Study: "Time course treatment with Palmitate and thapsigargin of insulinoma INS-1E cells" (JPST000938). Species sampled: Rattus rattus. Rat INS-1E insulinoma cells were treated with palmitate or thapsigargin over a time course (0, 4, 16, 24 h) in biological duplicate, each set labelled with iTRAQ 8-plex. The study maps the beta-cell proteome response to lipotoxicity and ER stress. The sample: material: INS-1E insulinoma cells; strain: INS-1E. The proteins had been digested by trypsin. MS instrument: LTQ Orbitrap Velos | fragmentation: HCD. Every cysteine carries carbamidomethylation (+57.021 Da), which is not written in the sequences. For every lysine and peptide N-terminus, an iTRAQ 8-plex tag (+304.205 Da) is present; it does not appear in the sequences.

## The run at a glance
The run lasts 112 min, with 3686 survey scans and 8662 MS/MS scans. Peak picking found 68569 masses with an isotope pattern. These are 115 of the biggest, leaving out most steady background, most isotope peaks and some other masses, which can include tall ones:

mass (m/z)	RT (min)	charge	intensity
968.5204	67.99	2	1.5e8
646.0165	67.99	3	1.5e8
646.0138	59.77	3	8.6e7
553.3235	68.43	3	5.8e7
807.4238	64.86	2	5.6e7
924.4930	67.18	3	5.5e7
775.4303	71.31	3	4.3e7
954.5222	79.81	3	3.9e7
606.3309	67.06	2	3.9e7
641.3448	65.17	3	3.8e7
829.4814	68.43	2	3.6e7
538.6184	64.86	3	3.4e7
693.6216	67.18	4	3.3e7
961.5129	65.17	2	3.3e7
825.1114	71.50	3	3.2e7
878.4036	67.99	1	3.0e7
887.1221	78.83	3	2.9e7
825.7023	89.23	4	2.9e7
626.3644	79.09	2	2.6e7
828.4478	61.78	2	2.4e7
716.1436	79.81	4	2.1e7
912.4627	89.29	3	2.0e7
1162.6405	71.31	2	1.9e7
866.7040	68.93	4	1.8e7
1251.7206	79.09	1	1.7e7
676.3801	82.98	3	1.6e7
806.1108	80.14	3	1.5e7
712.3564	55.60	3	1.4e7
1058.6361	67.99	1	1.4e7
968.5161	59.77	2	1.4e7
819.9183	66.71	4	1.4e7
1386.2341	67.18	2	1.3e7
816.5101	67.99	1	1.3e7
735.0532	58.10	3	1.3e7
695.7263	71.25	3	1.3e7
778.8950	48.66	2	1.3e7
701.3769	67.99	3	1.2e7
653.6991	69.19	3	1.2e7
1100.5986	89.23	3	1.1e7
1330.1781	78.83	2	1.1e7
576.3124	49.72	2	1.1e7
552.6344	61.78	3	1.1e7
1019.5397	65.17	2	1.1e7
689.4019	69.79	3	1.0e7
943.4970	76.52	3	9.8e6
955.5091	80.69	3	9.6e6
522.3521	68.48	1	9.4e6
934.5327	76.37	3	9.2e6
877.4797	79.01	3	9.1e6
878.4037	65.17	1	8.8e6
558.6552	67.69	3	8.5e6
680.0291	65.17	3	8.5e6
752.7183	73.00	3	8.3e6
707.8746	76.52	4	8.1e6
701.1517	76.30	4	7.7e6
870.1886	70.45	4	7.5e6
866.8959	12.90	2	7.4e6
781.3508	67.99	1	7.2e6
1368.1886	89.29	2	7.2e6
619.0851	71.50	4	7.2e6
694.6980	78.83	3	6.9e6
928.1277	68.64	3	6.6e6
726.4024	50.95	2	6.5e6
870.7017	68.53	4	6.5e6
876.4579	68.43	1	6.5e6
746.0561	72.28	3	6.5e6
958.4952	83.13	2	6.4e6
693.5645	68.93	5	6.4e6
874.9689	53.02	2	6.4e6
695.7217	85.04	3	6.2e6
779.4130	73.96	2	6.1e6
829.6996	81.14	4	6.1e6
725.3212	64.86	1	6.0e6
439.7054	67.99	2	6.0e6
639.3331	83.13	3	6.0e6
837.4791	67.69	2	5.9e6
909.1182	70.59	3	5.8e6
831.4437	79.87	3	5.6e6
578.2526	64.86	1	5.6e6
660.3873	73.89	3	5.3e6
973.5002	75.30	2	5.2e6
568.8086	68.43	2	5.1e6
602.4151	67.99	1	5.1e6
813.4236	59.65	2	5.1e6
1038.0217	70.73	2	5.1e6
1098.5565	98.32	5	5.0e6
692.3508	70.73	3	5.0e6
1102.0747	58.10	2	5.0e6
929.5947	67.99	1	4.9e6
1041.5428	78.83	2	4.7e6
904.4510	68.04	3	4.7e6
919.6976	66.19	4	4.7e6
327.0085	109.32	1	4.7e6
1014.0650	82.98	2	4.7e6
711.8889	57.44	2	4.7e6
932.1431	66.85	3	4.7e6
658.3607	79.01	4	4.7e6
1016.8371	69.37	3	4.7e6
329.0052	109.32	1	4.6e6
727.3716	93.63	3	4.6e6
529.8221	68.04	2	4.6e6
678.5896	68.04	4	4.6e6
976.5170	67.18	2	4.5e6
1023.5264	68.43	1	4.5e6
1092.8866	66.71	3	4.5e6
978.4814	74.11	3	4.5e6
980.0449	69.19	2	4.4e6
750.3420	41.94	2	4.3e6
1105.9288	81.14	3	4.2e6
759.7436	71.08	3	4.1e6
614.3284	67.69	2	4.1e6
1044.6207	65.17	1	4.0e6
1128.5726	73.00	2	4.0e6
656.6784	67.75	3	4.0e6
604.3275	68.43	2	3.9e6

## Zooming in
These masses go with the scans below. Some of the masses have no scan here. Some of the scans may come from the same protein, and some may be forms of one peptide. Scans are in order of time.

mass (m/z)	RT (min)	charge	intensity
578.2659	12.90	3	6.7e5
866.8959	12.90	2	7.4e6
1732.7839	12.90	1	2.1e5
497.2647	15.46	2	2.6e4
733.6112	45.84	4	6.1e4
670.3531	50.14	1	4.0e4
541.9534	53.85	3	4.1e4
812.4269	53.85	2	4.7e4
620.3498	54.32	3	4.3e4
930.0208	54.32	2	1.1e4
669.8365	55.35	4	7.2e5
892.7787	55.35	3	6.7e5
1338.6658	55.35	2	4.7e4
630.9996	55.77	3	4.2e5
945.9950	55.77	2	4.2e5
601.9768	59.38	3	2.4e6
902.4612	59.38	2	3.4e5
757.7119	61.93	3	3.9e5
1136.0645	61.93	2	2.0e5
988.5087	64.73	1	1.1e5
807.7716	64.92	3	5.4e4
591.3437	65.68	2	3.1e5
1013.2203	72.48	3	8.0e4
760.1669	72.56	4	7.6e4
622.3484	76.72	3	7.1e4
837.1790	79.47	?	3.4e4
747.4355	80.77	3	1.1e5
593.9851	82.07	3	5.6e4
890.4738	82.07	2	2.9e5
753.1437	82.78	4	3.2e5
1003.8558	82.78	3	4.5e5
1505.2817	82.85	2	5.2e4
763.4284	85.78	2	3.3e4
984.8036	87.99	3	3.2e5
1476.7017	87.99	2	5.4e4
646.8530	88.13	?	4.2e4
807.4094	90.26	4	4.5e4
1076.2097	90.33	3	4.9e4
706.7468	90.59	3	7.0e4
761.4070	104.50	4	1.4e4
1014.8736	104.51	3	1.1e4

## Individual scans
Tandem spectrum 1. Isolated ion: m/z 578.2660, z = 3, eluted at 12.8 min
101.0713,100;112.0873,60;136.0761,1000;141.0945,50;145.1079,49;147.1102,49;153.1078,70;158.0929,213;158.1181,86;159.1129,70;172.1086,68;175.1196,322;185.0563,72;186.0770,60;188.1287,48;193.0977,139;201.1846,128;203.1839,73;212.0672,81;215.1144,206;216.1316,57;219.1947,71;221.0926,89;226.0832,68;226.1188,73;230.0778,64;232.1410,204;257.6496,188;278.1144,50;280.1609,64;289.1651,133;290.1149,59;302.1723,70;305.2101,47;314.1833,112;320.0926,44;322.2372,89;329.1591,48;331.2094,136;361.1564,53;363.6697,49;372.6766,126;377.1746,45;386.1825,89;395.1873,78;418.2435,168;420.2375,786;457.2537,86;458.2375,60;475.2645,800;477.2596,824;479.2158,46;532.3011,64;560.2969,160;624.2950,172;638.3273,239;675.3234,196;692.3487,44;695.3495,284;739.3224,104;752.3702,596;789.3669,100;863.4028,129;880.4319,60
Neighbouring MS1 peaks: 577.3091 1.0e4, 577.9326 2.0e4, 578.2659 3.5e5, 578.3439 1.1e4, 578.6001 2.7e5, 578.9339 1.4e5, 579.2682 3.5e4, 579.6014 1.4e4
Call: DGM(+15.99)DNQGGYGSVGR, 0.99
Assignments:
101.0713  imm Q
112.0873  imm R-NH3
136.0761  imm Y
158.0929  y1-NH3
175.1196  y1
193.0977  GY-CO internal
215.1144  y2-NH3
221.0926  GY internal
230.0778  DN internal
232.1410  y2
278.1144  GGY internal
305.2101  tag ion
314.1833  y3-NH3
320.0926  GM(+15.99)D internal
331.2094  y3
418.2435  y4
420.2375  b1
457.2537  y5-H2O
458.2375  y5-NH3
475.2645  y5
477.2596  b2
560.2969  b3-CH4SO
624.2950  b3
638.3273  y6
675.3234  b4-CH4SO
695.3495  y7
739.3224  b4
752.3702  y8
789.3669  b5-CH4SO
863.4028  y9-NH3
880.4319  y9

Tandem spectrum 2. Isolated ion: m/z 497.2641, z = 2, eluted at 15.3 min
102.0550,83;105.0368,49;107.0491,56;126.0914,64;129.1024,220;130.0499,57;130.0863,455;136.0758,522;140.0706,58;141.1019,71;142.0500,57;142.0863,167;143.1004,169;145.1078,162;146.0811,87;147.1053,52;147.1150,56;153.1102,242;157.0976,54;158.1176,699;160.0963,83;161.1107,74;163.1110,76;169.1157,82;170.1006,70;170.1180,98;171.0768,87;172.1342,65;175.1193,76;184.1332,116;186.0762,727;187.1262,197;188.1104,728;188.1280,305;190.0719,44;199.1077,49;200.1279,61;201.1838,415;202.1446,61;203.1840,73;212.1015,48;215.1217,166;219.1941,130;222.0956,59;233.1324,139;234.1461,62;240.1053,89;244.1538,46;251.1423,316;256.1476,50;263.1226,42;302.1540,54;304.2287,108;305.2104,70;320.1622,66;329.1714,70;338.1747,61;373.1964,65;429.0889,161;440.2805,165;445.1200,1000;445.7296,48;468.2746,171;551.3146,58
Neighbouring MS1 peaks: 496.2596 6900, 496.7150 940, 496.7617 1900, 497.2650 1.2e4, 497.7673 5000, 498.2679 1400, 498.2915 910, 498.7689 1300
Call: unidentified

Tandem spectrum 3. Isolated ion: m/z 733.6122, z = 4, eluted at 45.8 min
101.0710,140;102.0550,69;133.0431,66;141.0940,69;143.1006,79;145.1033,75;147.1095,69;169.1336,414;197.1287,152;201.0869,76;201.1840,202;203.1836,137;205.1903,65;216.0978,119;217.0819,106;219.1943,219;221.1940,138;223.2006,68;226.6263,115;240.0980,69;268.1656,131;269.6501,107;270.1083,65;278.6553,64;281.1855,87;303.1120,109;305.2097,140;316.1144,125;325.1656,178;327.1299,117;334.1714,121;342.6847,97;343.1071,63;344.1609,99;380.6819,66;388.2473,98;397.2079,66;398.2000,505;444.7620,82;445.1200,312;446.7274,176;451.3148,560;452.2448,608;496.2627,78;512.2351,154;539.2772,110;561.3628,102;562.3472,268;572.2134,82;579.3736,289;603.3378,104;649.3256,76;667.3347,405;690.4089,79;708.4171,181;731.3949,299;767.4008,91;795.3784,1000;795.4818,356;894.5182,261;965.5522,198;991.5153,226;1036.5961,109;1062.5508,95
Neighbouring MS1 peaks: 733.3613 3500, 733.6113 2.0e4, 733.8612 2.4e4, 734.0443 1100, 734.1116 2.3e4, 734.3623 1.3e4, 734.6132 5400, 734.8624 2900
Call: M(+15.99)SQQPVAEDAGTECAAAVSEQK, 0.99
Assignments:
101.0710  imm Q
102.0550  imm E
133.0431  imm C(cam)
169.1336  PV-CO internal
197.1287  PV internal
201.0869  AE internal
216.0978  SQ internal
217.0819  SE internal
268.1656  PVA internal
303.1120  CAA internal
305.2097  tag ion
316.1144  AED internal
344.1609  SQQ internal
397.2079  PVAE internal
451.3148  y1
452.2448  b1
512.2351  PVAED internal
539.2772  b2
561.3628  y2-H2O
562.3472  y2-NH3
579.3736  y2
603.3378  b3-CH4SO
649.3256  b3-H2O
667.3347  b3
690.4089  y3-H2O
708.4171  y3
731.3949  b4-CH4SO
894.5182  y5
965.5522  y6
991.5153  b6
1036.5961  y7
1062.5508  b7

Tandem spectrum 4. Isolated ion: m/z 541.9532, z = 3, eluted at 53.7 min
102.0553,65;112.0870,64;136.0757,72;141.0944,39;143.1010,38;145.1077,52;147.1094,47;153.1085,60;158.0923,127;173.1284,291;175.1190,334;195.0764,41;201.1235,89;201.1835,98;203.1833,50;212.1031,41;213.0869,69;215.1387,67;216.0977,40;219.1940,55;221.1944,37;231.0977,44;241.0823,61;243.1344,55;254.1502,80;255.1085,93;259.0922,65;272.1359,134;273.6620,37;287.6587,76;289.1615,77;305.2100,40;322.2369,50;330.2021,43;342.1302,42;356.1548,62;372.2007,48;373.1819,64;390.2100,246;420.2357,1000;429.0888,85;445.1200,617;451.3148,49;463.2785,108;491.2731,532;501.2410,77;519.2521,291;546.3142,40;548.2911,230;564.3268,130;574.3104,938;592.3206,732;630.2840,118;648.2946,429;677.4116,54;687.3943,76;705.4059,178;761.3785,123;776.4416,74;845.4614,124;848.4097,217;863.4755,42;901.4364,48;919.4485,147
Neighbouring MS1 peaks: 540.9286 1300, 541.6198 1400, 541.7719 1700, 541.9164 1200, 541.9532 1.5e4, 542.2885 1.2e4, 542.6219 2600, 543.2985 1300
Call: DATIASLEETNR, 0.99
Assignments:
102.0553  imm E
112.0870  imm R-NH3
158.0923  y1-NH3
173.1284  SL-CO internal
175.1190  y1
201.1235  SL internal
213.0869  ET-H2O internal
215.1387  TI internal
216.0977  TN internal
231.0977  ET internal
241.0823  EE-H2O internal
243.1344  LE internal
259.0922  EE internal
272.1359  y2-NH3
289.1615  y2
305.2100  tag ion
372.2007  y3-H2O
373.1819  y3-NH3
390.2100  y3
420.2357  b1
463.2785  a2
491.2731  b2
501.2410  y4-H2O
519.2521  y4
564.3268  a3
574.3104  b3-H2O
592.3206  b3
630.2840  y5-H2O
648.2946  y5
677.4116  a4
687.3943  b4-H2O
705.4059  b4
761.3785  y6
776.4416  b5
845.4614  b6-H2O
848.4097  y7
863.4755  b6
901.4364  y8-H2O
919.4485  y8

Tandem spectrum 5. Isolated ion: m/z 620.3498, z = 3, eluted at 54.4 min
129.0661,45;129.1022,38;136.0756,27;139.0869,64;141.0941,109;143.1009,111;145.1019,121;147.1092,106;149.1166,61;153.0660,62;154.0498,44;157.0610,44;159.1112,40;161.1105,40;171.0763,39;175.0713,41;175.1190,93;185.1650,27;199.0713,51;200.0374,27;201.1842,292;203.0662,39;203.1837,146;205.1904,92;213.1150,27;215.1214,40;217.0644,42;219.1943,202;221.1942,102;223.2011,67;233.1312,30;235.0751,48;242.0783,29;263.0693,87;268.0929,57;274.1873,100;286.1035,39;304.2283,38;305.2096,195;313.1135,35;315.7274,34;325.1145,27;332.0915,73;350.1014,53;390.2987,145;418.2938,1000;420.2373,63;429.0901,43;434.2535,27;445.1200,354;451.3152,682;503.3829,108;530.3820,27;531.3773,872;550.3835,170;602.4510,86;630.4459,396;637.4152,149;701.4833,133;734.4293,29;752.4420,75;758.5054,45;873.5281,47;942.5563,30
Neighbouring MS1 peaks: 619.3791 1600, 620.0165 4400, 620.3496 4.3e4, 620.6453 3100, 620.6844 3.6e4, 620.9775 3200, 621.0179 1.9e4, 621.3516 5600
Call: ILVAGDSM(+15.99)DSVK, 0.99
Assignments:
129.0661  AG internal
175.0713  DS-CO internal
203.0662  DS internal
217.0644  SM(+15.99)-H2O internal
235.0751  SM(+15.99) internal
263.0693  M(+15.99)D internal
305.2096  tag ion
332.0915  DSM(+15.99)-H2O internal
350.1014  DSM(+15.99) internal
390.2987  a1
418.2938  b1
451.3152  y1
503.3829  a2
531.3773  b2
550.3835  y2
602.4510  a3
630.4459  b3
637.4152  y3
701.4833  b4
734.4293  y4-H2O
752.4420  y4
758.5054  b5
873.5281  b6
942.5563  b7-H2O

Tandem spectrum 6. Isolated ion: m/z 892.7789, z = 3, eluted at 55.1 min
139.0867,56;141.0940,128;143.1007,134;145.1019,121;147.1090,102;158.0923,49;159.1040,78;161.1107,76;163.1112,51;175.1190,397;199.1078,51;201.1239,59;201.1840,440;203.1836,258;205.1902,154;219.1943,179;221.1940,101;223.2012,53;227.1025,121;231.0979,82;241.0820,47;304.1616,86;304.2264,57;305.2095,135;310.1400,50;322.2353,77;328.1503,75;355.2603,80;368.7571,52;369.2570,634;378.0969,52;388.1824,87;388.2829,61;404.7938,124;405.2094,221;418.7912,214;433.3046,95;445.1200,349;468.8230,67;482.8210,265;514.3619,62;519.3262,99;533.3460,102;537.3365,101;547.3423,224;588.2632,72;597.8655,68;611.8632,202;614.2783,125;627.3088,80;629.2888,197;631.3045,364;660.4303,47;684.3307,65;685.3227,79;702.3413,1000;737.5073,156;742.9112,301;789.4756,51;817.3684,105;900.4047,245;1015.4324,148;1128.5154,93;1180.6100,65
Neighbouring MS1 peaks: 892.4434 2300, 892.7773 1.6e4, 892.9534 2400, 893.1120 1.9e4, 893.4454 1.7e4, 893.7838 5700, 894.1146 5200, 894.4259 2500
Call: KVQEEFDIDM(+15.99)DAPETER, 0.99
Assignments:
158.0923  y1-NH3
175.1190  y1
199.1078  PE-CO internal
227.1025  PE internal
231.0979  ET internal
304.1616  y2
305.2095  tag ion
310.1400  PET-H2O internal
328.1503  PET internal
369.2570  b1++
378.0969  DM(+15.99)D internal
388.1824  y3-NH3
405.2094  y3
418.7912  b2++
482.8210  b3++
547.3423  b4++
611.8632  b5++
614.2783  y5-NH3
631.3045  y5
684.3307  y6-H2O
685.3227  y6-NH3
702.3413  y6
737.5073  b1
742.9112  b7++
817.3684  y7
900.4047  y8-CH4SO
1015.4324  y9-CH4SO
1128.5154  y10-CH4SO

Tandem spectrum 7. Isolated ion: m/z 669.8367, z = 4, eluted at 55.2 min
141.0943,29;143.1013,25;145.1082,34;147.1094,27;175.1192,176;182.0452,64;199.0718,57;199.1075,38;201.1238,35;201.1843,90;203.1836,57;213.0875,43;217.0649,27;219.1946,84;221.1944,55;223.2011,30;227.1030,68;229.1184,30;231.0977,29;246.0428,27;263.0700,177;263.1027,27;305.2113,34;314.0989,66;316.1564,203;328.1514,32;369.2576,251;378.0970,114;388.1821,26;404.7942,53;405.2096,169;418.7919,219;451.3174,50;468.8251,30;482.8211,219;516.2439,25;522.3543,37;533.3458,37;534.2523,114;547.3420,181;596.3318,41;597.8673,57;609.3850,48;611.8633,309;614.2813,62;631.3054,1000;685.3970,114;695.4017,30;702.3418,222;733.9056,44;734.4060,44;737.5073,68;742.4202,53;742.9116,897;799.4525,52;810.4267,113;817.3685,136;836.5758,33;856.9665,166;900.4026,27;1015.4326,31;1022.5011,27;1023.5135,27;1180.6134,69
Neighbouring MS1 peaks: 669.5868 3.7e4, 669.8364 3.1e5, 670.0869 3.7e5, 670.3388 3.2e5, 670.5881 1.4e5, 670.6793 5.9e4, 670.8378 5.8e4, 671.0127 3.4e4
The same neutral mass as scan 6, at another charge and at about the same time. Recurring here: that scan's b4++, b5++, b7++, y1, y3, y5, y6 and y7.
Call: KVQEEFDIDM(+15.99)DAPETER, 0.99
Assignments:
175.1192  y1
199.1075  PE-CO internal
201.1238  DI-CO internal
213.0875  ET-H2O internal
227.1030  PE internal
229.1184  DI internal
231.0977  ET internal
263.0700  DM(+15.99) internal
263.1027  FD internal
305.2113  tag ion
316.1564  y5++
328.1514  PET internal
369.2576  b1++
378.0970  DM(+15.99)D internal
388.1821  y3-NH3
405.2096  y3
418.7919  b2++
482.8211  b3++
516.2439  y4-H2O
534.2523  y4
547.3420  b4++
611.8633  b5++
614.2813  y5-NH3
631.3054  y5
685.3970  b6++
702.3418  y6
733.9056  b7-H2O++
734.4060  b7-NH3++
737.5073  b1
742.9116  b7++
799.4525  b8++
817.3685  y7
836.5758  b2
856.9665  b9++
900.4026  y8-CH4SO
1015.4326  y9-CH4SO
1023.5135  b12++

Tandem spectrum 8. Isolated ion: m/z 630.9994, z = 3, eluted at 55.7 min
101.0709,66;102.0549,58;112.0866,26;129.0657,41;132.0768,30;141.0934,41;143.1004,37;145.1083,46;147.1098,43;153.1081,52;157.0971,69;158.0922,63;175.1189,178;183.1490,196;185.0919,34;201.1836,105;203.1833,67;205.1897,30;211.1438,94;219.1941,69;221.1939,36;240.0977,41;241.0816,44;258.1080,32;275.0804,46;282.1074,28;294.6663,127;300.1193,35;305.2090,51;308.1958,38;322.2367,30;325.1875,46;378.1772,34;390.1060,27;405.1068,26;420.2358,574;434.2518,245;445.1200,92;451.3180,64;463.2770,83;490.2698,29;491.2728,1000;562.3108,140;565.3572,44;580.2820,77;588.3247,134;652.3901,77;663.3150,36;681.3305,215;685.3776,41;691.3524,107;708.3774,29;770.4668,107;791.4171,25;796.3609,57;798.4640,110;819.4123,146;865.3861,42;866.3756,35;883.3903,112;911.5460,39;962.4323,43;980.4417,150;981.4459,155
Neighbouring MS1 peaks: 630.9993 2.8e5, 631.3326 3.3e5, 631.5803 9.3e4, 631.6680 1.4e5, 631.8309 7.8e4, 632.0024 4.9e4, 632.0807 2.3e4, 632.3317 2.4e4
Call: DAPPLLPSDTGQGYR, 0.99
Assignments:
101.0709  imm Q
112.0866  imm R-NH3
157.0971  PS-CO internal
158.0922  y1-NH3
175.1189  y1
183.1490  PL-CO internal
185.0919  PS internal
211.1438  PL internal
282.1074  PSD-H2O internal
300.1193  PSD internal
305.2090  tag ion
308.1958  PPL internal
378.1772  y3-NH3
420.2358  b1
463.2770  a2
491.2728  b2
580.2820  y5
588.3247  b3
663.3150  y6-H2O
681.3305  y6
685.3776  b4
770.4668  a5
796.3609  y7
798.4640  b5
865.3861  y8-H2O
866.3756  y8-NH3
883.3903  y8
911.5460  b6
962.4323  y9-H2O
980.4417  y9
981.4459  y9 isotope

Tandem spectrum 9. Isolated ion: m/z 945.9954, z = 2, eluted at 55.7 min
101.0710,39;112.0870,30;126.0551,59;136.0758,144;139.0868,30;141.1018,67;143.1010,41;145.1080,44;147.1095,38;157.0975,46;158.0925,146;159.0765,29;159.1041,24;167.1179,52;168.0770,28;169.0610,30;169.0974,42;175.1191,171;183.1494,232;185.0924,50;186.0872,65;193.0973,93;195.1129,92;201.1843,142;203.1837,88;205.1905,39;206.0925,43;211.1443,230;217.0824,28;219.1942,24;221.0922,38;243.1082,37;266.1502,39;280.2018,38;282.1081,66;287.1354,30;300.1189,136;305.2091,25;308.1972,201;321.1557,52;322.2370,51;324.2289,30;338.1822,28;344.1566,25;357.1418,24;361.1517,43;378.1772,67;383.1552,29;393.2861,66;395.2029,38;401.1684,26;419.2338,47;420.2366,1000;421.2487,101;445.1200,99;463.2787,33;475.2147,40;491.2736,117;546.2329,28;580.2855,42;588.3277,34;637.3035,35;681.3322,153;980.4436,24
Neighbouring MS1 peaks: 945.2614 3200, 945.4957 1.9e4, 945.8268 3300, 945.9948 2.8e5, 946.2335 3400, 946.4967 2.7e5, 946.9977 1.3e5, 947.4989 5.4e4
The same neutral mass as scan 8, at another charge and at about the same time. The peaks in common include that scan's b1, b2, b3, y1, y5, y6 and y9.
Call: DAPPLLPSDTGQGYR, 0.99
Assignments:
101.0710  imm Q
112.0870  imm R-NH3
136.0758  imm Y
141.1018  AP-CO internal
157.0975  PS-CO internal
158.0925  y1-NH3
159.0765  TG internal
167.1179  PP-CO internal
169.0974  AP internal
175.1191  y1
183.1494  PL-CO internal
185.0924  PS internal
186.0872  GQ internal
193.0973  GY-CO internal
195.1129  PP internal
211.1443  PL internal
217.0824  DT internal
221.0922  GY internal
243.1082  GQG internal
266.1502  APP internal
282.1081  PSD-H2O internal
287.1354  TGQ internal
300.1189  PSD internal
305.2091  tag ion
308.1972  PPL internal
321.1557  y2-NH3
324.2289  PLL internal
338.1822  y2
344.1566  TGQG internal
378.1772  y3-NH3
395.2029  y3
401.1684  PSDT internal
420.2366  b1
463.2787  a2
491.2736  b2
580.2855  y5
588.3277  b3
681.3322  y6
980.4436  y9

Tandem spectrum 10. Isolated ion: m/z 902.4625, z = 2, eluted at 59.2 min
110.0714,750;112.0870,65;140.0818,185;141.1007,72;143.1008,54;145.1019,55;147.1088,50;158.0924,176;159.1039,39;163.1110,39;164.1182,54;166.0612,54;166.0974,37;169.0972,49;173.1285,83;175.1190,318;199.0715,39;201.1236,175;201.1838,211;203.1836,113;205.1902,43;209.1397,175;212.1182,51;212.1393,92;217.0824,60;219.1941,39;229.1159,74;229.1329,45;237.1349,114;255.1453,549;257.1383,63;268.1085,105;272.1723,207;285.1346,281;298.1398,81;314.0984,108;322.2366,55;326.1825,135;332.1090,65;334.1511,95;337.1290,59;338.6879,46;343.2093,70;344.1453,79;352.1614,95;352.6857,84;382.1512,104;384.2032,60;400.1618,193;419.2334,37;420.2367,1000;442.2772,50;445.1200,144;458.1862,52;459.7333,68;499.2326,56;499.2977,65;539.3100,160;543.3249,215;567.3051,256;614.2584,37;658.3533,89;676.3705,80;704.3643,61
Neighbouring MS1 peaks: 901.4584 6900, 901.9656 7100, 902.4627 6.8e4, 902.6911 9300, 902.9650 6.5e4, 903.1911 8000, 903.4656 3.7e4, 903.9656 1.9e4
Call: DFHVDLDDTVAPR, 0.99
Assignments:
110.0714  imm H
112.0870  imm R-NH3
141.1007  AP-CO internal
158.0924  y1-NH3
169.0972  AP internal
173.1285  TV-CO internal
175.1190  y1
199.0715  DT-H2O internal
201.1236  TV internal
209.1397  HV-CO internal
217.0824  DT internal
229.1159  DL internal
237.1349  HV internal
255.1453  y2-NH3
257.1383  FH-CO internal
272.1723  y2
285.1346  FH internal
314.0984  DDT-H2O internal
326.1825  y3-NH3
332.1090  DDT internal
343.2093  y3
344.1453  DLD internal
352.1614  HVD internal
384.2032  FHV internal
420.2367  b1
442.2772  y4
499.2326  FHVD internal
539.3100  a2
543.3249  y5
567.3051  b2
658.3533  y6
676.3705  a3
704.3643  b3

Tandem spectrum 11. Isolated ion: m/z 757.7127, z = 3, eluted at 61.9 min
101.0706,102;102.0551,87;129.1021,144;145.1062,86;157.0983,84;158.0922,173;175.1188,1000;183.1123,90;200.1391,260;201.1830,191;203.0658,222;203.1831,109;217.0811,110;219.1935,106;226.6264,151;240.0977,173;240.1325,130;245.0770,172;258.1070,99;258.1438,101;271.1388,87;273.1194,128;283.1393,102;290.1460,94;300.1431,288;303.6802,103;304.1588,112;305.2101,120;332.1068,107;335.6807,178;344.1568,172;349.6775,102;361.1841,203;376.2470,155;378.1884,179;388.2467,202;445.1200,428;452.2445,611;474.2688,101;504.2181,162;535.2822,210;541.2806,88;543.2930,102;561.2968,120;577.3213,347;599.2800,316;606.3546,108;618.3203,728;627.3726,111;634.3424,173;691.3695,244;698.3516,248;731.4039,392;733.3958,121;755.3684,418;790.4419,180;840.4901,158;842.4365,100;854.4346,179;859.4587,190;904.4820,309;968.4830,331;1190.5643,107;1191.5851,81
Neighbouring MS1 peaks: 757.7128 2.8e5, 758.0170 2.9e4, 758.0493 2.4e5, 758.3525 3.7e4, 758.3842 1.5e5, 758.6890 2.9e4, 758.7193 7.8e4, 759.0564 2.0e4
Call: M(+15.99)M(+15.99)VGVNISDEQLGSIADR, 0.99
Assignments:
101.0706  imm Q
102.0551  imm E
129.1021  VG-CO internal
157.0983  VG internal
158.0922  y1-NH3
175.1188  y1
203.0658  SD internal
217.0811  DE-CO internal
240.0977  EQ-H2O internal
240.1325  LGS-H2O internal
245.0770  DE internal
258.1070  EQ internal
258.1438  LGS internal
271.1388  GVN internal
273.1194  y2-NH3
290.1460  y2
305.2101  tag ion
332.1068  SDE internal
344.1568  y3-NH3
361.1841  y3
452.2445  b1
474.2688  y4
535.2822  b2-CH4SO
543.2930  y5-H2O
561.2968  y5
599.2800  b2
618.3203  y6
691.3695  b4-CH4SO
698.3516  b3
731.4039  y7
755.3684  b4
790.4419  b5-CH4SO
842.4365  y8-NH3
854.4346  b5
859.4587  y8
904.4820  b6-CH4SO
968.4830  b6
1190.5643  y11
1191.5851  y11 isotope

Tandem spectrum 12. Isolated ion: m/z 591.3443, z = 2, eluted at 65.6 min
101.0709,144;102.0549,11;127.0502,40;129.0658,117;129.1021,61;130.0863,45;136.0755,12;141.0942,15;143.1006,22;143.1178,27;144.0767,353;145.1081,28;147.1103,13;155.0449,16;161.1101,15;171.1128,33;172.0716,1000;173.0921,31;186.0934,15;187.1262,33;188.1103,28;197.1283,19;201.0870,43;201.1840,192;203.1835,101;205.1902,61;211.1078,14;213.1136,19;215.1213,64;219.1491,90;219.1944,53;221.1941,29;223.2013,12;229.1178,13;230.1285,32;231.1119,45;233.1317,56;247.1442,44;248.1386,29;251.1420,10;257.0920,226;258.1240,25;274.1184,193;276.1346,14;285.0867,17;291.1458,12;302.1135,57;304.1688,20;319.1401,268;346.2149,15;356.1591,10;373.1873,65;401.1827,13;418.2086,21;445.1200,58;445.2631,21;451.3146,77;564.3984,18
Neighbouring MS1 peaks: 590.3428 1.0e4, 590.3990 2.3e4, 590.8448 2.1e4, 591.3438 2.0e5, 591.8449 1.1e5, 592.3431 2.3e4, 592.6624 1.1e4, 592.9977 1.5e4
Call: LAELFER, 0.60 / none of these, 0.40
Assignments:
102.0549  imm E
304.1688  y2

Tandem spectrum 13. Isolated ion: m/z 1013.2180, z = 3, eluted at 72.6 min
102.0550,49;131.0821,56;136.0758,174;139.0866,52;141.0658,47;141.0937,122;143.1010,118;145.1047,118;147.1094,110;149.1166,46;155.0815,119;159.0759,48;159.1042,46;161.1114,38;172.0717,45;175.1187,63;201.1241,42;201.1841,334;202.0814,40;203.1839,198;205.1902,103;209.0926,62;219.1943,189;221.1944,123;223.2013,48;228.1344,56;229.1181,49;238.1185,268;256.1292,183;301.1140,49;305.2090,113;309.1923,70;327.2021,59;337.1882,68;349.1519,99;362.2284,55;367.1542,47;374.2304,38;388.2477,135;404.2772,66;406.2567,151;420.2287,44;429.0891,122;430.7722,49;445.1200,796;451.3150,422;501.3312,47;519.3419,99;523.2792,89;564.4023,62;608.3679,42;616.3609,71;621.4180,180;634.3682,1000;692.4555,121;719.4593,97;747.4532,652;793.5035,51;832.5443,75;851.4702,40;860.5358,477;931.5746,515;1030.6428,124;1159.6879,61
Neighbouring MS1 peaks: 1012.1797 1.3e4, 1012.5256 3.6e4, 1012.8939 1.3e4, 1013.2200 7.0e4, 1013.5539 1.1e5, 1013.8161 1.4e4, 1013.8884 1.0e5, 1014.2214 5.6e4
Call: TLDLLAVEPGTVNGETENSTAGLK, 0.99
Assignments:
102.0550  imm E
131.0821  GT-CO internal
141.0658  GT-H2O internal
155.0815  PG internal
159.0759  GT internal
172.0717  NG internal
201.1241  TV internal
202.0814  NS internal
229.1181  LD internal
238.1185  PGT-H2O internal
256.1292  PGT internal
301.1140  NGE internal
305.2090  tag ion
388.2477  y5-H2O++
406.2567  b1
451.3150  y1
501.3312  b2-H2O
519.3419  b2
564.4023  y2
616.3609  b3-H2O
621.4180  y3
634.3682  b3
692.4555  y4
719.4593  a4
747.4532  b4
793.5035  y5
832.5443  a5
860.5358  b5
931.5746  b6
1030.6428  b7
1159.6879  b8

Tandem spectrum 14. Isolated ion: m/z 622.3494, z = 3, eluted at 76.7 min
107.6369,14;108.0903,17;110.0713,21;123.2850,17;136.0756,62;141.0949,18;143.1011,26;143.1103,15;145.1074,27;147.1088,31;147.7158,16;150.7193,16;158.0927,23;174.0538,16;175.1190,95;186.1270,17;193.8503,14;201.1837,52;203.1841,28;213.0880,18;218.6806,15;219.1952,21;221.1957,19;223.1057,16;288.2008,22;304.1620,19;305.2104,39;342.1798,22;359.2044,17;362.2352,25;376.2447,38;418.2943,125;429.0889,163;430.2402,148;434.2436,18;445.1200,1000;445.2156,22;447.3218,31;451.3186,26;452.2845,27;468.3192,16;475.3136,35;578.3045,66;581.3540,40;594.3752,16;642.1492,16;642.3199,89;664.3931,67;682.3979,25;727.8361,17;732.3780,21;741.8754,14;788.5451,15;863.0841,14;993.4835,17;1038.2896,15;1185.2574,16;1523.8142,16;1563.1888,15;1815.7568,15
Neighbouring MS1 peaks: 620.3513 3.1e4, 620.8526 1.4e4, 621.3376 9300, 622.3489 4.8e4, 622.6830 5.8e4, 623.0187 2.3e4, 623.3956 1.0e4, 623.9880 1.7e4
Call: no peptide assigned

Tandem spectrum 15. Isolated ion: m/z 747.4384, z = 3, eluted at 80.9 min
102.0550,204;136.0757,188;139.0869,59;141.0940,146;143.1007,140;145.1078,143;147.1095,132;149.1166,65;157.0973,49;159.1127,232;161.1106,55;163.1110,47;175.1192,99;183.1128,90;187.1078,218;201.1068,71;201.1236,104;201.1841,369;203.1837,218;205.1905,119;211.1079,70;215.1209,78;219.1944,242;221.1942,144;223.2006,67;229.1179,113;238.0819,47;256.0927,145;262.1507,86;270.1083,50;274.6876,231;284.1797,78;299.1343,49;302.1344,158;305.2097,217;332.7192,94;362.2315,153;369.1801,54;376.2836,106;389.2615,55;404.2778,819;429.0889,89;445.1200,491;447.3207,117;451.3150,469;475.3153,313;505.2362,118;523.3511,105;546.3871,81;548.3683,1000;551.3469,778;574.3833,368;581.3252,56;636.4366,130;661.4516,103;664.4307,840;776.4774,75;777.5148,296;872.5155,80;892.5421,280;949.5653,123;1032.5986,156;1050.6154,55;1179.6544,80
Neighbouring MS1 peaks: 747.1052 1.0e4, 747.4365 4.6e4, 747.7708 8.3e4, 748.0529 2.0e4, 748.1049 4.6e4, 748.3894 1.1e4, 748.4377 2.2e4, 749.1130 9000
Call: VFLLDGTEVSVDLPK, 0.99
Assignments:
102.0550  imm E
159.1127  VS-CO internal
187.1078  VS internal
201.1236  LD-CO internal
229.1179  LD internal
274.6876  y2++
302.1344  SVD internal
305.2097  tag ion
376.2836  a1
404.2778  b1
451.3150  y1
523.3511  a2
548.3683  y2
551.3469  b2
636.4366  a3
661.4516  y3
664.4307  b3
776.4774  y4
777.5148  b4
892.5421  b5
949.5653  b6
1032.5986  b7-H2O
1050.6154  b7
1179.6544  b8

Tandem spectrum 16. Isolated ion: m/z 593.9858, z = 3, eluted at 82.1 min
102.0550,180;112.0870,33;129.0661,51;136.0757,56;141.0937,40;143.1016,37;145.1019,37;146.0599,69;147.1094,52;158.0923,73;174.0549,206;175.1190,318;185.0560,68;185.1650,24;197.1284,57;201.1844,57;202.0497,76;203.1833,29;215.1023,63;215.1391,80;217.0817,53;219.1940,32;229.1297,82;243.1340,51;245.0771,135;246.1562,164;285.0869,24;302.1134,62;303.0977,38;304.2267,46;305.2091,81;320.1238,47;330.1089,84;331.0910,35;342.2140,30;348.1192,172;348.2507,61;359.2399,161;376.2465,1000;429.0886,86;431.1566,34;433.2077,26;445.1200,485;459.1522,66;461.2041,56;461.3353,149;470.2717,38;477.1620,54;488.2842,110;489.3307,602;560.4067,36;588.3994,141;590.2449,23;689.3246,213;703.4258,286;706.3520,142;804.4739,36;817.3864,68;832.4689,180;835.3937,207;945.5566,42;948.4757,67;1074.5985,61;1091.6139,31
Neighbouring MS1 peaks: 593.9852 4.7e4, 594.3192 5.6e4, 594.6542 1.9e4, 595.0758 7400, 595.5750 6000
Call: ALVDELEW(+31.99)EIAR, 0.90
Assignments:
102.0550  imm E
112.0870  imm R-NH3
158.0923  y1-NH3
175.1190  y1
215.1023  VD internal
215.1391  EL-CO internal
217.0817  DE-CO internal
229.1297  y2-NH3
243.1340  EL internal
245.0771  DE internal
246.1562  y2
305.2091  tag ion
320.1238  EW(+31.99)-CO internal
330.1089  EW(+31.99)-H2O internal
342.2140  y3-NH3
348.1192  EW(+31.99) internal
348.2507  a1
359.2399  y3
376.2465  b1
459.1522  EW(+31.99)E-H2O internal
461.2041  LEW(+31.99) internal
461.3353  a2
470.2717  y4-H2O
477.1620  EW(+31.99)E internal
488.2842  y4
489.3307  b2
560.4067  a3
588.3994  b3
590.2449  ELEW(+31.99) internal
689.3246  y5-NH3
703.4258  b4
706.3520  y5
804.4739  a5
817.3864  y6-H2O
832.4689  b5
835.3937  y6
945.5566  b6
948.4757  y7
1074.5985  b7

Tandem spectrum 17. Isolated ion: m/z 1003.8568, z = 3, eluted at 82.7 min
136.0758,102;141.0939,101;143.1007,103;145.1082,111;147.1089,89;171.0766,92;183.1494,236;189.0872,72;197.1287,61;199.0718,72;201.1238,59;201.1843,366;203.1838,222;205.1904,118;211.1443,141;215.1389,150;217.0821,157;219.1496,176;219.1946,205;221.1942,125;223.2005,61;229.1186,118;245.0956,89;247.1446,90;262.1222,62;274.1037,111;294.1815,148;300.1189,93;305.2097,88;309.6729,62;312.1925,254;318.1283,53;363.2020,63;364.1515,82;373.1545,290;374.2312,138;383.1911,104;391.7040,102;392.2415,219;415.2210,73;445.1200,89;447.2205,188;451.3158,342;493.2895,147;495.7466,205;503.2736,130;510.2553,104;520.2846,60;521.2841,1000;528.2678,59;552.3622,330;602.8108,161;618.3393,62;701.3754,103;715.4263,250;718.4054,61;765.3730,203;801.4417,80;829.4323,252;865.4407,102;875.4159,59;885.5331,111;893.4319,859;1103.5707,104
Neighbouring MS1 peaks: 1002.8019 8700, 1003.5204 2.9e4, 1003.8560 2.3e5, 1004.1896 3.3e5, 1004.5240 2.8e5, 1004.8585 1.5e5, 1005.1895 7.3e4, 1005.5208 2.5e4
Call: SEPM(+15.99)QPLTSEFVELTDGLYTK, 0.99
Assignments:
136.0758  imm Y
274.1037  TDG internal
294.1815  PLT-H2O internal
300.1189  TSE-H2O internal
305.2097  tag ion
312.1925  PLT internal
318.1283  TSE internal
364.1515  SEF internal
373.1545  PM(+15.99)Q internal
392.2415  b1
451.3158  y1
493.2895  a2
503.2736  b2-H2O
521.2841  b2
528.2678  PLTSE internal
552.3622  y2
618.3393  b3
701.3754  b4-CH4SO
715.4263  y3
765.3730  b4
829.4323  b5-CH4SO
865.4407  a5
875.4159  b5-H2O
885.5331  y5
893.4319  b5
1103.5707  b7

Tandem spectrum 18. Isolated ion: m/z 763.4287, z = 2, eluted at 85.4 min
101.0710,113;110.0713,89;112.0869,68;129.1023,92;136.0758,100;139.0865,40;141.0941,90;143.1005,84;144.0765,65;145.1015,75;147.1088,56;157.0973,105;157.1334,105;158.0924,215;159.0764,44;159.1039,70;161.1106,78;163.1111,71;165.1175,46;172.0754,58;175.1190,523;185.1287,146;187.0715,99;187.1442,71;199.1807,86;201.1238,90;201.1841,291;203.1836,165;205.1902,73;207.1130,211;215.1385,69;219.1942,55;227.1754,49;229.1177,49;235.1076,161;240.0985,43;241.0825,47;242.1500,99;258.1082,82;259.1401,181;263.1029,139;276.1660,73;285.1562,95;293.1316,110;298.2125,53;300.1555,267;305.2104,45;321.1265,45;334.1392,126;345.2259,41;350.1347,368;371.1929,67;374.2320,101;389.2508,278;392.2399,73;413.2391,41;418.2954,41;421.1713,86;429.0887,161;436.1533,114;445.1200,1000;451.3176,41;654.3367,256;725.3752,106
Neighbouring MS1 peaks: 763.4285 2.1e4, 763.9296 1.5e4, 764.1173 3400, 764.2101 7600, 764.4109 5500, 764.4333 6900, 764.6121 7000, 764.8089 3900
Call: SFDALLADLTR, 0.99
Assignments:
112.0869  imm R-NH3
158.0924  y1-NH3
175.1190  y1
259.1401  y2-NH3
276.1660  y2
298.2125  ALL internal
300.1555  DAL internal
305.2104  tag ion
334.1392  FDA internal
389.2508  y3
392.2399  b1
413.2391  DALL internal
654.3367  b3
725.3752  b4

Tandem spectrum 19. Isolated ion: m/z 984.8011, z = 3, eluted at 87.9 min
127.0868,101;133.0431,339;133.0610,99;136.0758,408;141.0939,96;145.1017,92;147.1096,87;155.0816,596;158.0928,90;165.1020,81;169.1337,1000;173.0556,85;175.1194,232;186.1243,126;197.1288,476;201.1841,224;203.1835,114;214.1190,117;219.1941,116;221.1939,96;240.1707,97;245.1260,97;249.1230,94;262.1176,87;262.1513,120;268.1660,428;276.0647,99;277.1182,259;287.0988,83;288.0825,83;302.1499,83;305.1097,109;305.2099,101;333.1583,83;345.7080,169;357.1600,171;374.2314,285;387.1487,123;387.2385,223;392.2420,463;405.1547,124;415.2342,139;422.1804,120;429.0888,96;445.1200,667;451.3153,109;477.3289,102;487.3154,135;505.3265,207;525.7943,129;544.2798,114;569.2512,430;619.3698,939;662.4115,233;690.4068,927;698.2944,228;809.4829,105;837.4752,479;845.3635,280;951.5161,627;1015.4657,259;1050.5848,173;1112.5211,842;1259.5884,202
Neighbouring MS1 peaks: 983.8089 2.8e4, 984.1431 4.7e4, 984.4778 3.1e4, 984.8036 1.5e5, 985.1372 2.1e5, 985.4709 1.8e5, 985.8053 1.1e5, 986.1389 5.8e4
Call: SLNAFNVGDDCPVFPGLFEFCSR, 0.99
Assignments:
127.0868  PG-CO internal
133.0431  imm C(cam)
155.0816  PG internal
158.0928  y1-NH3
169.1337  PV-CO internal
173.0556  GD internal
175.1194  y1
186.1243  NV-CO internal
197.1288  PV internal
214.1190  NV internal
245.1260  y2-NH3
249.1230  FE-CO internal
262.1176  FN internal
262.1513  y2
268.1660  PGL internal
276.0647  DC internal
277.1182  FE internal
288.0825  GDD internal
302.1499  FPG internal
305.2099  tag ion
333.1583  NAF internal
357.1600  CPV internal
387.1487  VGDD internal
392.2420  b1
405.1547  y3-NH3
415.2342  FPGL internal
422.1804  y3
477.3289  a2
487.3154  b2-H2O
505.3265  b2
544.2798  PGLFE internal
569.2512  y4
619.3698  b3
662.4115  a4
690.4068  b4
698.2944  y5
809.4829  a5
837.4752  b5
845.3635  y6
951.5161  b6
1015.4657  y8
1050.5848  b7
1112.5211  y9
1259.5884  y10

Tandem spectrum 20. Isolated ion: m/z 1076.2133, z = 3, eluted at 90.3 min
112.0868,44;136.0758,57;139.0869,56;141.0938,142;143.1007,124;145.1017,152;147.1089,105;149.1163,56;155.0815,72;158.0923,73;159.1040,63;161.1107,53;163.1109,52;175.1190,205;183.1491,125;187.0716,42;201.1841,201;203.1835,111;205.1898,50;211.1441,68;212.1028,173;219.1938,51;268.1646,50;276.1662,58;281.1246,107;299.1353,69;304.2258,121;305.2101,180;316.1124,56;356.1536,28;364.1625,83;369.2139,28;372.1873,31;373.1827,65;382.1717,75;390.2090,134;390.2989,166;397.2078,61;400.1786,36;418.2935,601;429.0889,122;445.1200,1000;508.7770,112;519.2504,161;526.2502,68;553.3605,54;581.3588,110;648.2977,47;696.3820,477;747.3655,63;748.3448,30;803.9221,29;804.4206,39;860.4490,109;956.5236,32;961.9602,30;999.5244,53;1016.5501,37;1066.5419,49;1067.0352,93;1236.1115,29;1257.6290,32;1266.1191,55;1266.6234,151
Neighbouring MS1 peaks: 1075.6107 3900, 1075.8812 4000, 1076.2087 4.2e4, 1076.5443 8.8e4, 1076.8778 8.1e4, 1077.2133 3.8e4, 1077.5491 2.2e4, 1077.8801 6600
Call: IYDPGGSTPLGEEVSAAFDRLVEENTR, 0.99
Assignments:
112.0868  imm R-NH3
136.0758  imm Y
158.0923  y1-NH3
175.1190  y1
212.1028  PGG internal
268.1646  PLG internal
276.1662  y2
299.1353  PGGS internal
305.2101  tag ion
316.1124  GEE internal
369.2139  TPLG internal
373.1827  y3-NH3
390.2090  y3
390.2989  a1
397.2078  PLGE internal
400.1786  PGGST internal
418.2935  b1
508.7770  y8++
519.2504  y4
526.2502  PLGEE internal
553.3605  a2
581.3588  b2
648.2977  y5
696.3820  b3
747.3655  y6
803.9221  y14++
804.4206  y14++ isotope
860.4490  y7
999.5244  y8-NH3
1016.5501  y8
1066.5419  y19++
1067.0352  y19++ isotope
1257.6290  y24-NH3++
1266.1191  y24++
1266.6234  y24++ isotope

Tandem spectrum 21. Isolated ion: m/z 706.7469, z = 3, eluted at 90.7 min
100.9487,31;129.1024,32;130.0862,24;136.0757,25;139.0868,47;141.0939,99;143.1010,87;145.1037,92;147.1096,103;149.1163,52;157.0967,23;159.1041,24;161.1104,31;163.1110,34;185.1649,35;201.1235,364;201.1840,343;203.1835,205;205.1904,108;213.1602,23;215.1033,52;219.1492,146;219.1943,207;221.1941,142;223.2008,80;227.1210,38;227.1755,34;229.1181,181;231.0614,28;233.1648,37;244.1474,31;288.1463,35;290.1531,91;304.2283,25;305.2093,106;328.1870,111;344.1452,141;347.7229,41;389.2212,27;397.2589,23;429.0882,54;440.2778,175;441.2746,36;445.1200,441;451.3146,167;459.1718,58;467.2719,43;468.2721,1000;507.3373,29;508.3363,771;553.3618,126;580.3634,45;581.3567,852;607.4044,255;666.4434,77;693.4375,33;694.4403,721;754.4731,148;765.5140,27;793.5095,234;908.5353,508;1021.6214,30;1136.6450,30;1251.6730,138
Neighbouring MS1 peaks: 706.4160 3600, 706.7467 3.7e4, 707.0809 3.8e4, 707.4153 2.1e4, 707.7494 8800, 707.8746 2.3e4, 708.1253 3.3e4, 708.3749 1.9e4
Call: YILVDIDDIFVGK, 0.99
Assignments:
129.1024  VG-CO internal
136.0757  imm Y
157.0967  VG internal
185.1649  LV-CO internal
201.1235  DI-CO internal
213.1602  LV internal
215.1033  VD internal
227.1755  IL internal
229.1181  DI internal
231.0614  DD internal
305.2093  tag ion
328.1870  LVD internal
344.1452  DID internal
440.2778  a1
441.2746  ILVD internal
451.3146  y1
459.1718  DIDD internal
468.2721  b1
508.3363  y2
553.3618  a2
581.3567  b2
607.4044  y3
666.4434  a3
694.4403  b3
754.4731  y4
765.5140  a4
793.5095  b4
908.5353  b5
1021.6214  b6
1136.6450  b7
1251.6730  b8

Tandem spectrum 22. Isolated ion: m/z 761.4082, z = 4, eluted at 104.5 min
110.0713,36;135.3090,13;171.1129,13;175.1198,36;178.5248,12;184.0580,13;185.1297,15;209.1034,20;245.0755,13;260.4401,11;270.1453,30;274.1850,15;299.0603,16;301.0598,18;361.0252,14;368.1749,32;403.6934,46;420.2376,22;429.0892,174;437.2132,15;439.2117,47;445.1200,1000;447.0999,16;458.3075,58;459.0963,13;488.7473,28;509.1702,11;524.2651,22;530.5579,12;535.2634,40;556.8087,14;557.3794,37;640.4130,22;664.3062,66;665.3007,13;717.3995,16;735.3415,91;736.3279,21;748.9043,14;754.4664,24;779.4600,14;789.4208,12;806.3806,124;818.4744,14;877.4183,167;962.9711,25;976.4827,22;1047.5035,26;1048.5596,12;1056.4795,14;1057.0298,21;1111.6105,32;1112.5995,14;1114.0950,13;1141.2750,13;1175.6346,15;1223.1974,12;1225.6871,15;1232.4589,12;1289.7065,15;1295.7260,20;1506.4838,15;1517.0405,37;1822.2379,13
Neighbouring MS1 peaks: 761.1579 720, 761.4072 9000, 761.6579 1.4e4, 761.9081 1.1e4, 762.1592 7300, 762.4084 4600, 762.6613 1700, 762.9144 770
Call: DDEAAAVALSSLVHALDELNM(+15.99)VAIVR, 0.99
Assignments:
110.0713  imm H
175.1198  y1
274.1850  y2
420.2376  b1
437.2132  HALD internal
458.3075  y4
535.2634  b2
557.3794  y5
640.4130  y6-CH4SO
664.3062  b3
665.3007  b3 isotope
735.3415  b4
748.9043  y13++
789.4208  y14-H2O++
806.3806  b5
877.4183  b6
976.4827  b7
1047.5035  b8
1111.6105  y10-CH4SO
1112.5995  y10-CH4SO isotope
1295.7260  y12-CH4SO

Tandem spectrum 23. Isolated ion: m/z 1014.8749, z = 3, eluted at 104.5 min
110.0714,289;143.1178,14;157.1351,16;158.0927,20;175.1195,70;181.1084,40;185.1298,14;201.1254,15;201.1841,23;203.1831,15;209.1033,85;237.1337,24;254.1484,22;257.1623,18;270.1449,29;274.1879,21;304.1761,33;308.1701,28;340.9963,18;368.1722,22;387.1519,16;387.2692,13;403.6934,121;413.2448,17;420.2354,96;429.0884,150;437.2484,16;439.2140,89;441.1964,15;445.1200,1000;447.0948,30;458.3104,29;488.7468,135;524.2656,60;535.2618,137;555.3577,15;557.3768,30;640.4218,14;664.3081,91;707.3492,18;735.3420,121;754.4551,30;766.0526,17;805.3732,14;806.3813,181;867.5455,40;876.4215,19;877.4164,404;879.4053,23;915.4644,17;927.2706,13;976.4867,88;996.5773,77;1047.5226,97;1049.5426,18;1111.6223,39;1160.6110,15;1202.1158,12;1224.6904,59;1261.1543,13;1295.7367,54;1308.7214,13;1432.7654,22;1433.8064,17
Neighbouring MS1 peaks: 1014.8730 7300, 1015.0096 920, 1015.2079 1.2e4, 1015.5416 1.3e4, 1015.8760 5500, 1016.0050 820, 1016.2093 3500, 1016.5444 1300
The same neutral mass as scan 22, in a different charge state and at about the same time. The peaks in common include that scan's b5, b6, b7, b8, y1, y2, y4 and y5.
Call: DDEAAAVALSSLVHALDELNM(+15.99)VAIVR, 0.99
Assignments:
110.0714  imm H
158.0927  y1-NH3
175.1195  y1
257.1623  y2-NH3
274.1879  y2
308.1701  VHA internal
387.1519  DEAA internal
387.2692  y3
420.2354  b1
437.2484  SLVH internal
458.3104  y4
535.2618  b2
557.3768  y5
640.4218  y6-CH4SO
664.3081  b3
707.3492  a4
735.3420  b4
754.4551  y7-CH4SO
806.3813  b5
867.5455  y8-CH4SO
877.4164  b6
976.4867  b7
996.5773  y9-CH4SO
1047.5226  b8
1111.6223  y10-CH4SO
1160.6110  b9
1224.6904  y11-CH4SO
1295.7367  y12-CH4SO

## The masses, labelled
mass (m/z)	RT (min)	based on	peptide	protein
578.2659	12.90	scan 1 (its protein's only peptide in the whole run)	DGM(+15.99)DNQGGYGSVGR	Hnrnph3 (rests on one peptide)
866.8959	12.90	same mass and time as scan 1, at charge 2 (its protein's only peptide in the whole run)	DGM(+15.99)DNQGGYGSVGR	Hnrnph3 (rests on one peptide)
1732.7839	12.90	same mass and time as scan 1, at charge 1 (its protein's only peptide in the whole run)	DGM(+15.99)DNQGGYGSVGR	Hnrnph3 (rests on one peptide)
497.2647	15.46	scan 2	unknown	-
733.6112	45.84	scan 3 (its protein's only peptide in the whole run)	M(+15.99)SQQPVAEDAGTECAAAVSEQK	Mdc1 (rests on one peptide)
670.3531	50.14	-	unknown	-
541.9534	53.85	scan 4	DATIASLEETNR	Rock2
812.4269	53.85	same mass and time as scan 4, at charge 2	DATIASLEETNR	Rock2
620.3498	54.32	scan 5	ILVAGDSM(+15.99)DSVK	Ap2a1
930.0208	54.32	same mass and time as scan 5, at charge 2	ILVAGDSM(+15.99)DSVK	Ap2a1
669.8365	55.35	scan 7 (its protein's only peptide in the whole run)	KVQEEFDIDM(+15.99)DAPETER	Pcp4 (rests on one peptide)
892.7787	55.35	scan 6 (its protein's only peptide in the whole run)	KVQEEFDIDM(+15.99)DAPETER	Pcp4 (rests on one peptide)
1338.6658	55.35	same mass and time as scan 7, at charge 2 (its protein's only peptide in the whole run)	KVQEEFDIDM(+15.99)DAPETER	Pcp4 (rests on one peptide)
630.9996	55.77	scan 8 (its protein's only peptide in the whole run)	DAPPLLPSDTGQGYR	Dmap1 (rests on one peptide)
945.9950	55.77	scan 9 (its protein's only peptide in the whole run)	DAPPLLPSDTGQGYR	Dmap1 (rests on one peptide)
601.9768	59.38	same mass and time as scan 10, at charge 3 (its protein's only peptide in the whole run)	DFHVDLDDTVAPR	Top2a (rests on one peptide)
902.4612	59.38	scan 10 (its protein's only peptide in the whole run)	DFHVDLDDTVAPR	Top2a (rests on one peptide)
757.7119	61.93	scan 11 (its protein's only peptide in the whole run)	M(+15.99)M(+15.99)VGVNISDEQLGSIADR	Chp1 (rests on one peptide)
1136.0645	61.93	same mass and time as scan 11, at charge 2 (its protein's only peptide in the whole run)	M(+15.99)M(+15.99)VGVNISDEQLGSIADR	Chp1 (rests on one peptide)
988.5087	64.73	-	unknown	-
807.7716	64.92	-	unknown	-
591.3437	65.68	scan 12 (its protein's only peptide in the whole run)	LAELFER (uncertain)	Chgb, if the peptide is right (rests on one peptide)
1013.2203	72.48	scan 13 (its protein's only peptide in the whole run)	TLDLLAVEPGTVNGETENSTAGLK	Ints8 (rests on one peptide)
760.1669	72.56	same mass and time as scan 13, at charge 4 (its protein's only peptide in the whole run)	TLDLLAVEPGTVNGETENSTAGLK	Ints8 (rests on one peptide)
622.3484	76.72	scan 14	unknown	-
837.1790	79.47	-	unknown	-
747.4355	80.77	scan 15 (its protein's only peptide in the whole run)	VFLLDGTEVSVDLPK	Epb41l4b (rests on one peptide)
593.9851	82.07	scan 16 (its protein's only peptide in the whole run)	ALVDELEW(+31.99)EIAR	Cnpy2 (rests on one peptide)
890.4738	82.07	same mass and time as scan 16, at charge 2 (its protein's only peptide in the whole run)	ALVDELEW(+31.99)EIAR	Cnpy2 (rests on one peptide)
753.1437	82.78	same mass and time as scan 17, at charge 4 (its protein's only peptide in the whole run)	SEPM(+15.99)QPLTSEFVELTDGLYTK	Nol9 (rests on one peptide)
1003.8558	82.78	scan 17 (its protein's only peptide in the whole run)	SEPM(+15.99)QPLTSEFVELTDGLYTK	Nol9 (rests on one peptide)
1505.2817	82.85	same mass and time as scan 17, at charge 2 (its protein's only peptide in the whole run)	SEPM(+15.99)QPLTSEFVELTDGLYTK	Nol9 (rests on one peptide)
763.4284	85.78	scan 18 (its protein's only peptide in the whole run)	SFDALLADLTR	Dcx (rests on one peptide)
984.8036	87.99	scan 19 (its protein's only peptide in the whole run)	SLNAFNVGDDCPVFPGLFEFCSR	Hdac3 (rests on one peptide)
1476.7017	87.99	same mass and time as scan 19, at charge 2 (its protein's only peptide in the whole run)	SLNAFNVGDDCPVFPGLFEFCSR	Hdac3 (rests on one peptide)
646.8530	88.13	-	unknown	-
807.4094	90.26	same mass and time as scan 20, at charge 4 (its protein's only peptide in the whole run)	IYDPGGSTPLGEEVSAAFDRLVEENTR	Tnip1 (rests on one peptide)
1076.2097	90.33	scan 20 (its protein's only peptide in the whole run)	IYDPGGSTPLGEEVSAAFDRLVEENTR	Tnip1 (rests on one peptide)
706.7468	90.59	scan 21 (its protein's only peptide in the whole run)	YILVDIDDIFVGK	Ndst1 (rests on one peptide)
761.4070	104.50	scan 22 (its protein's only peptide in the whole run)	DDEAAAVALSSLVHALDELNM(+15.99)VAIVR	Xrcc5 (rests on one peptide)
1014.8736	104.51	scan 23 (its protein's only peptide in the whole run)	DDEAAAVALSSLVHALDELNM(+15.99)VAIVR	Xrcc5 (rests on one peptide)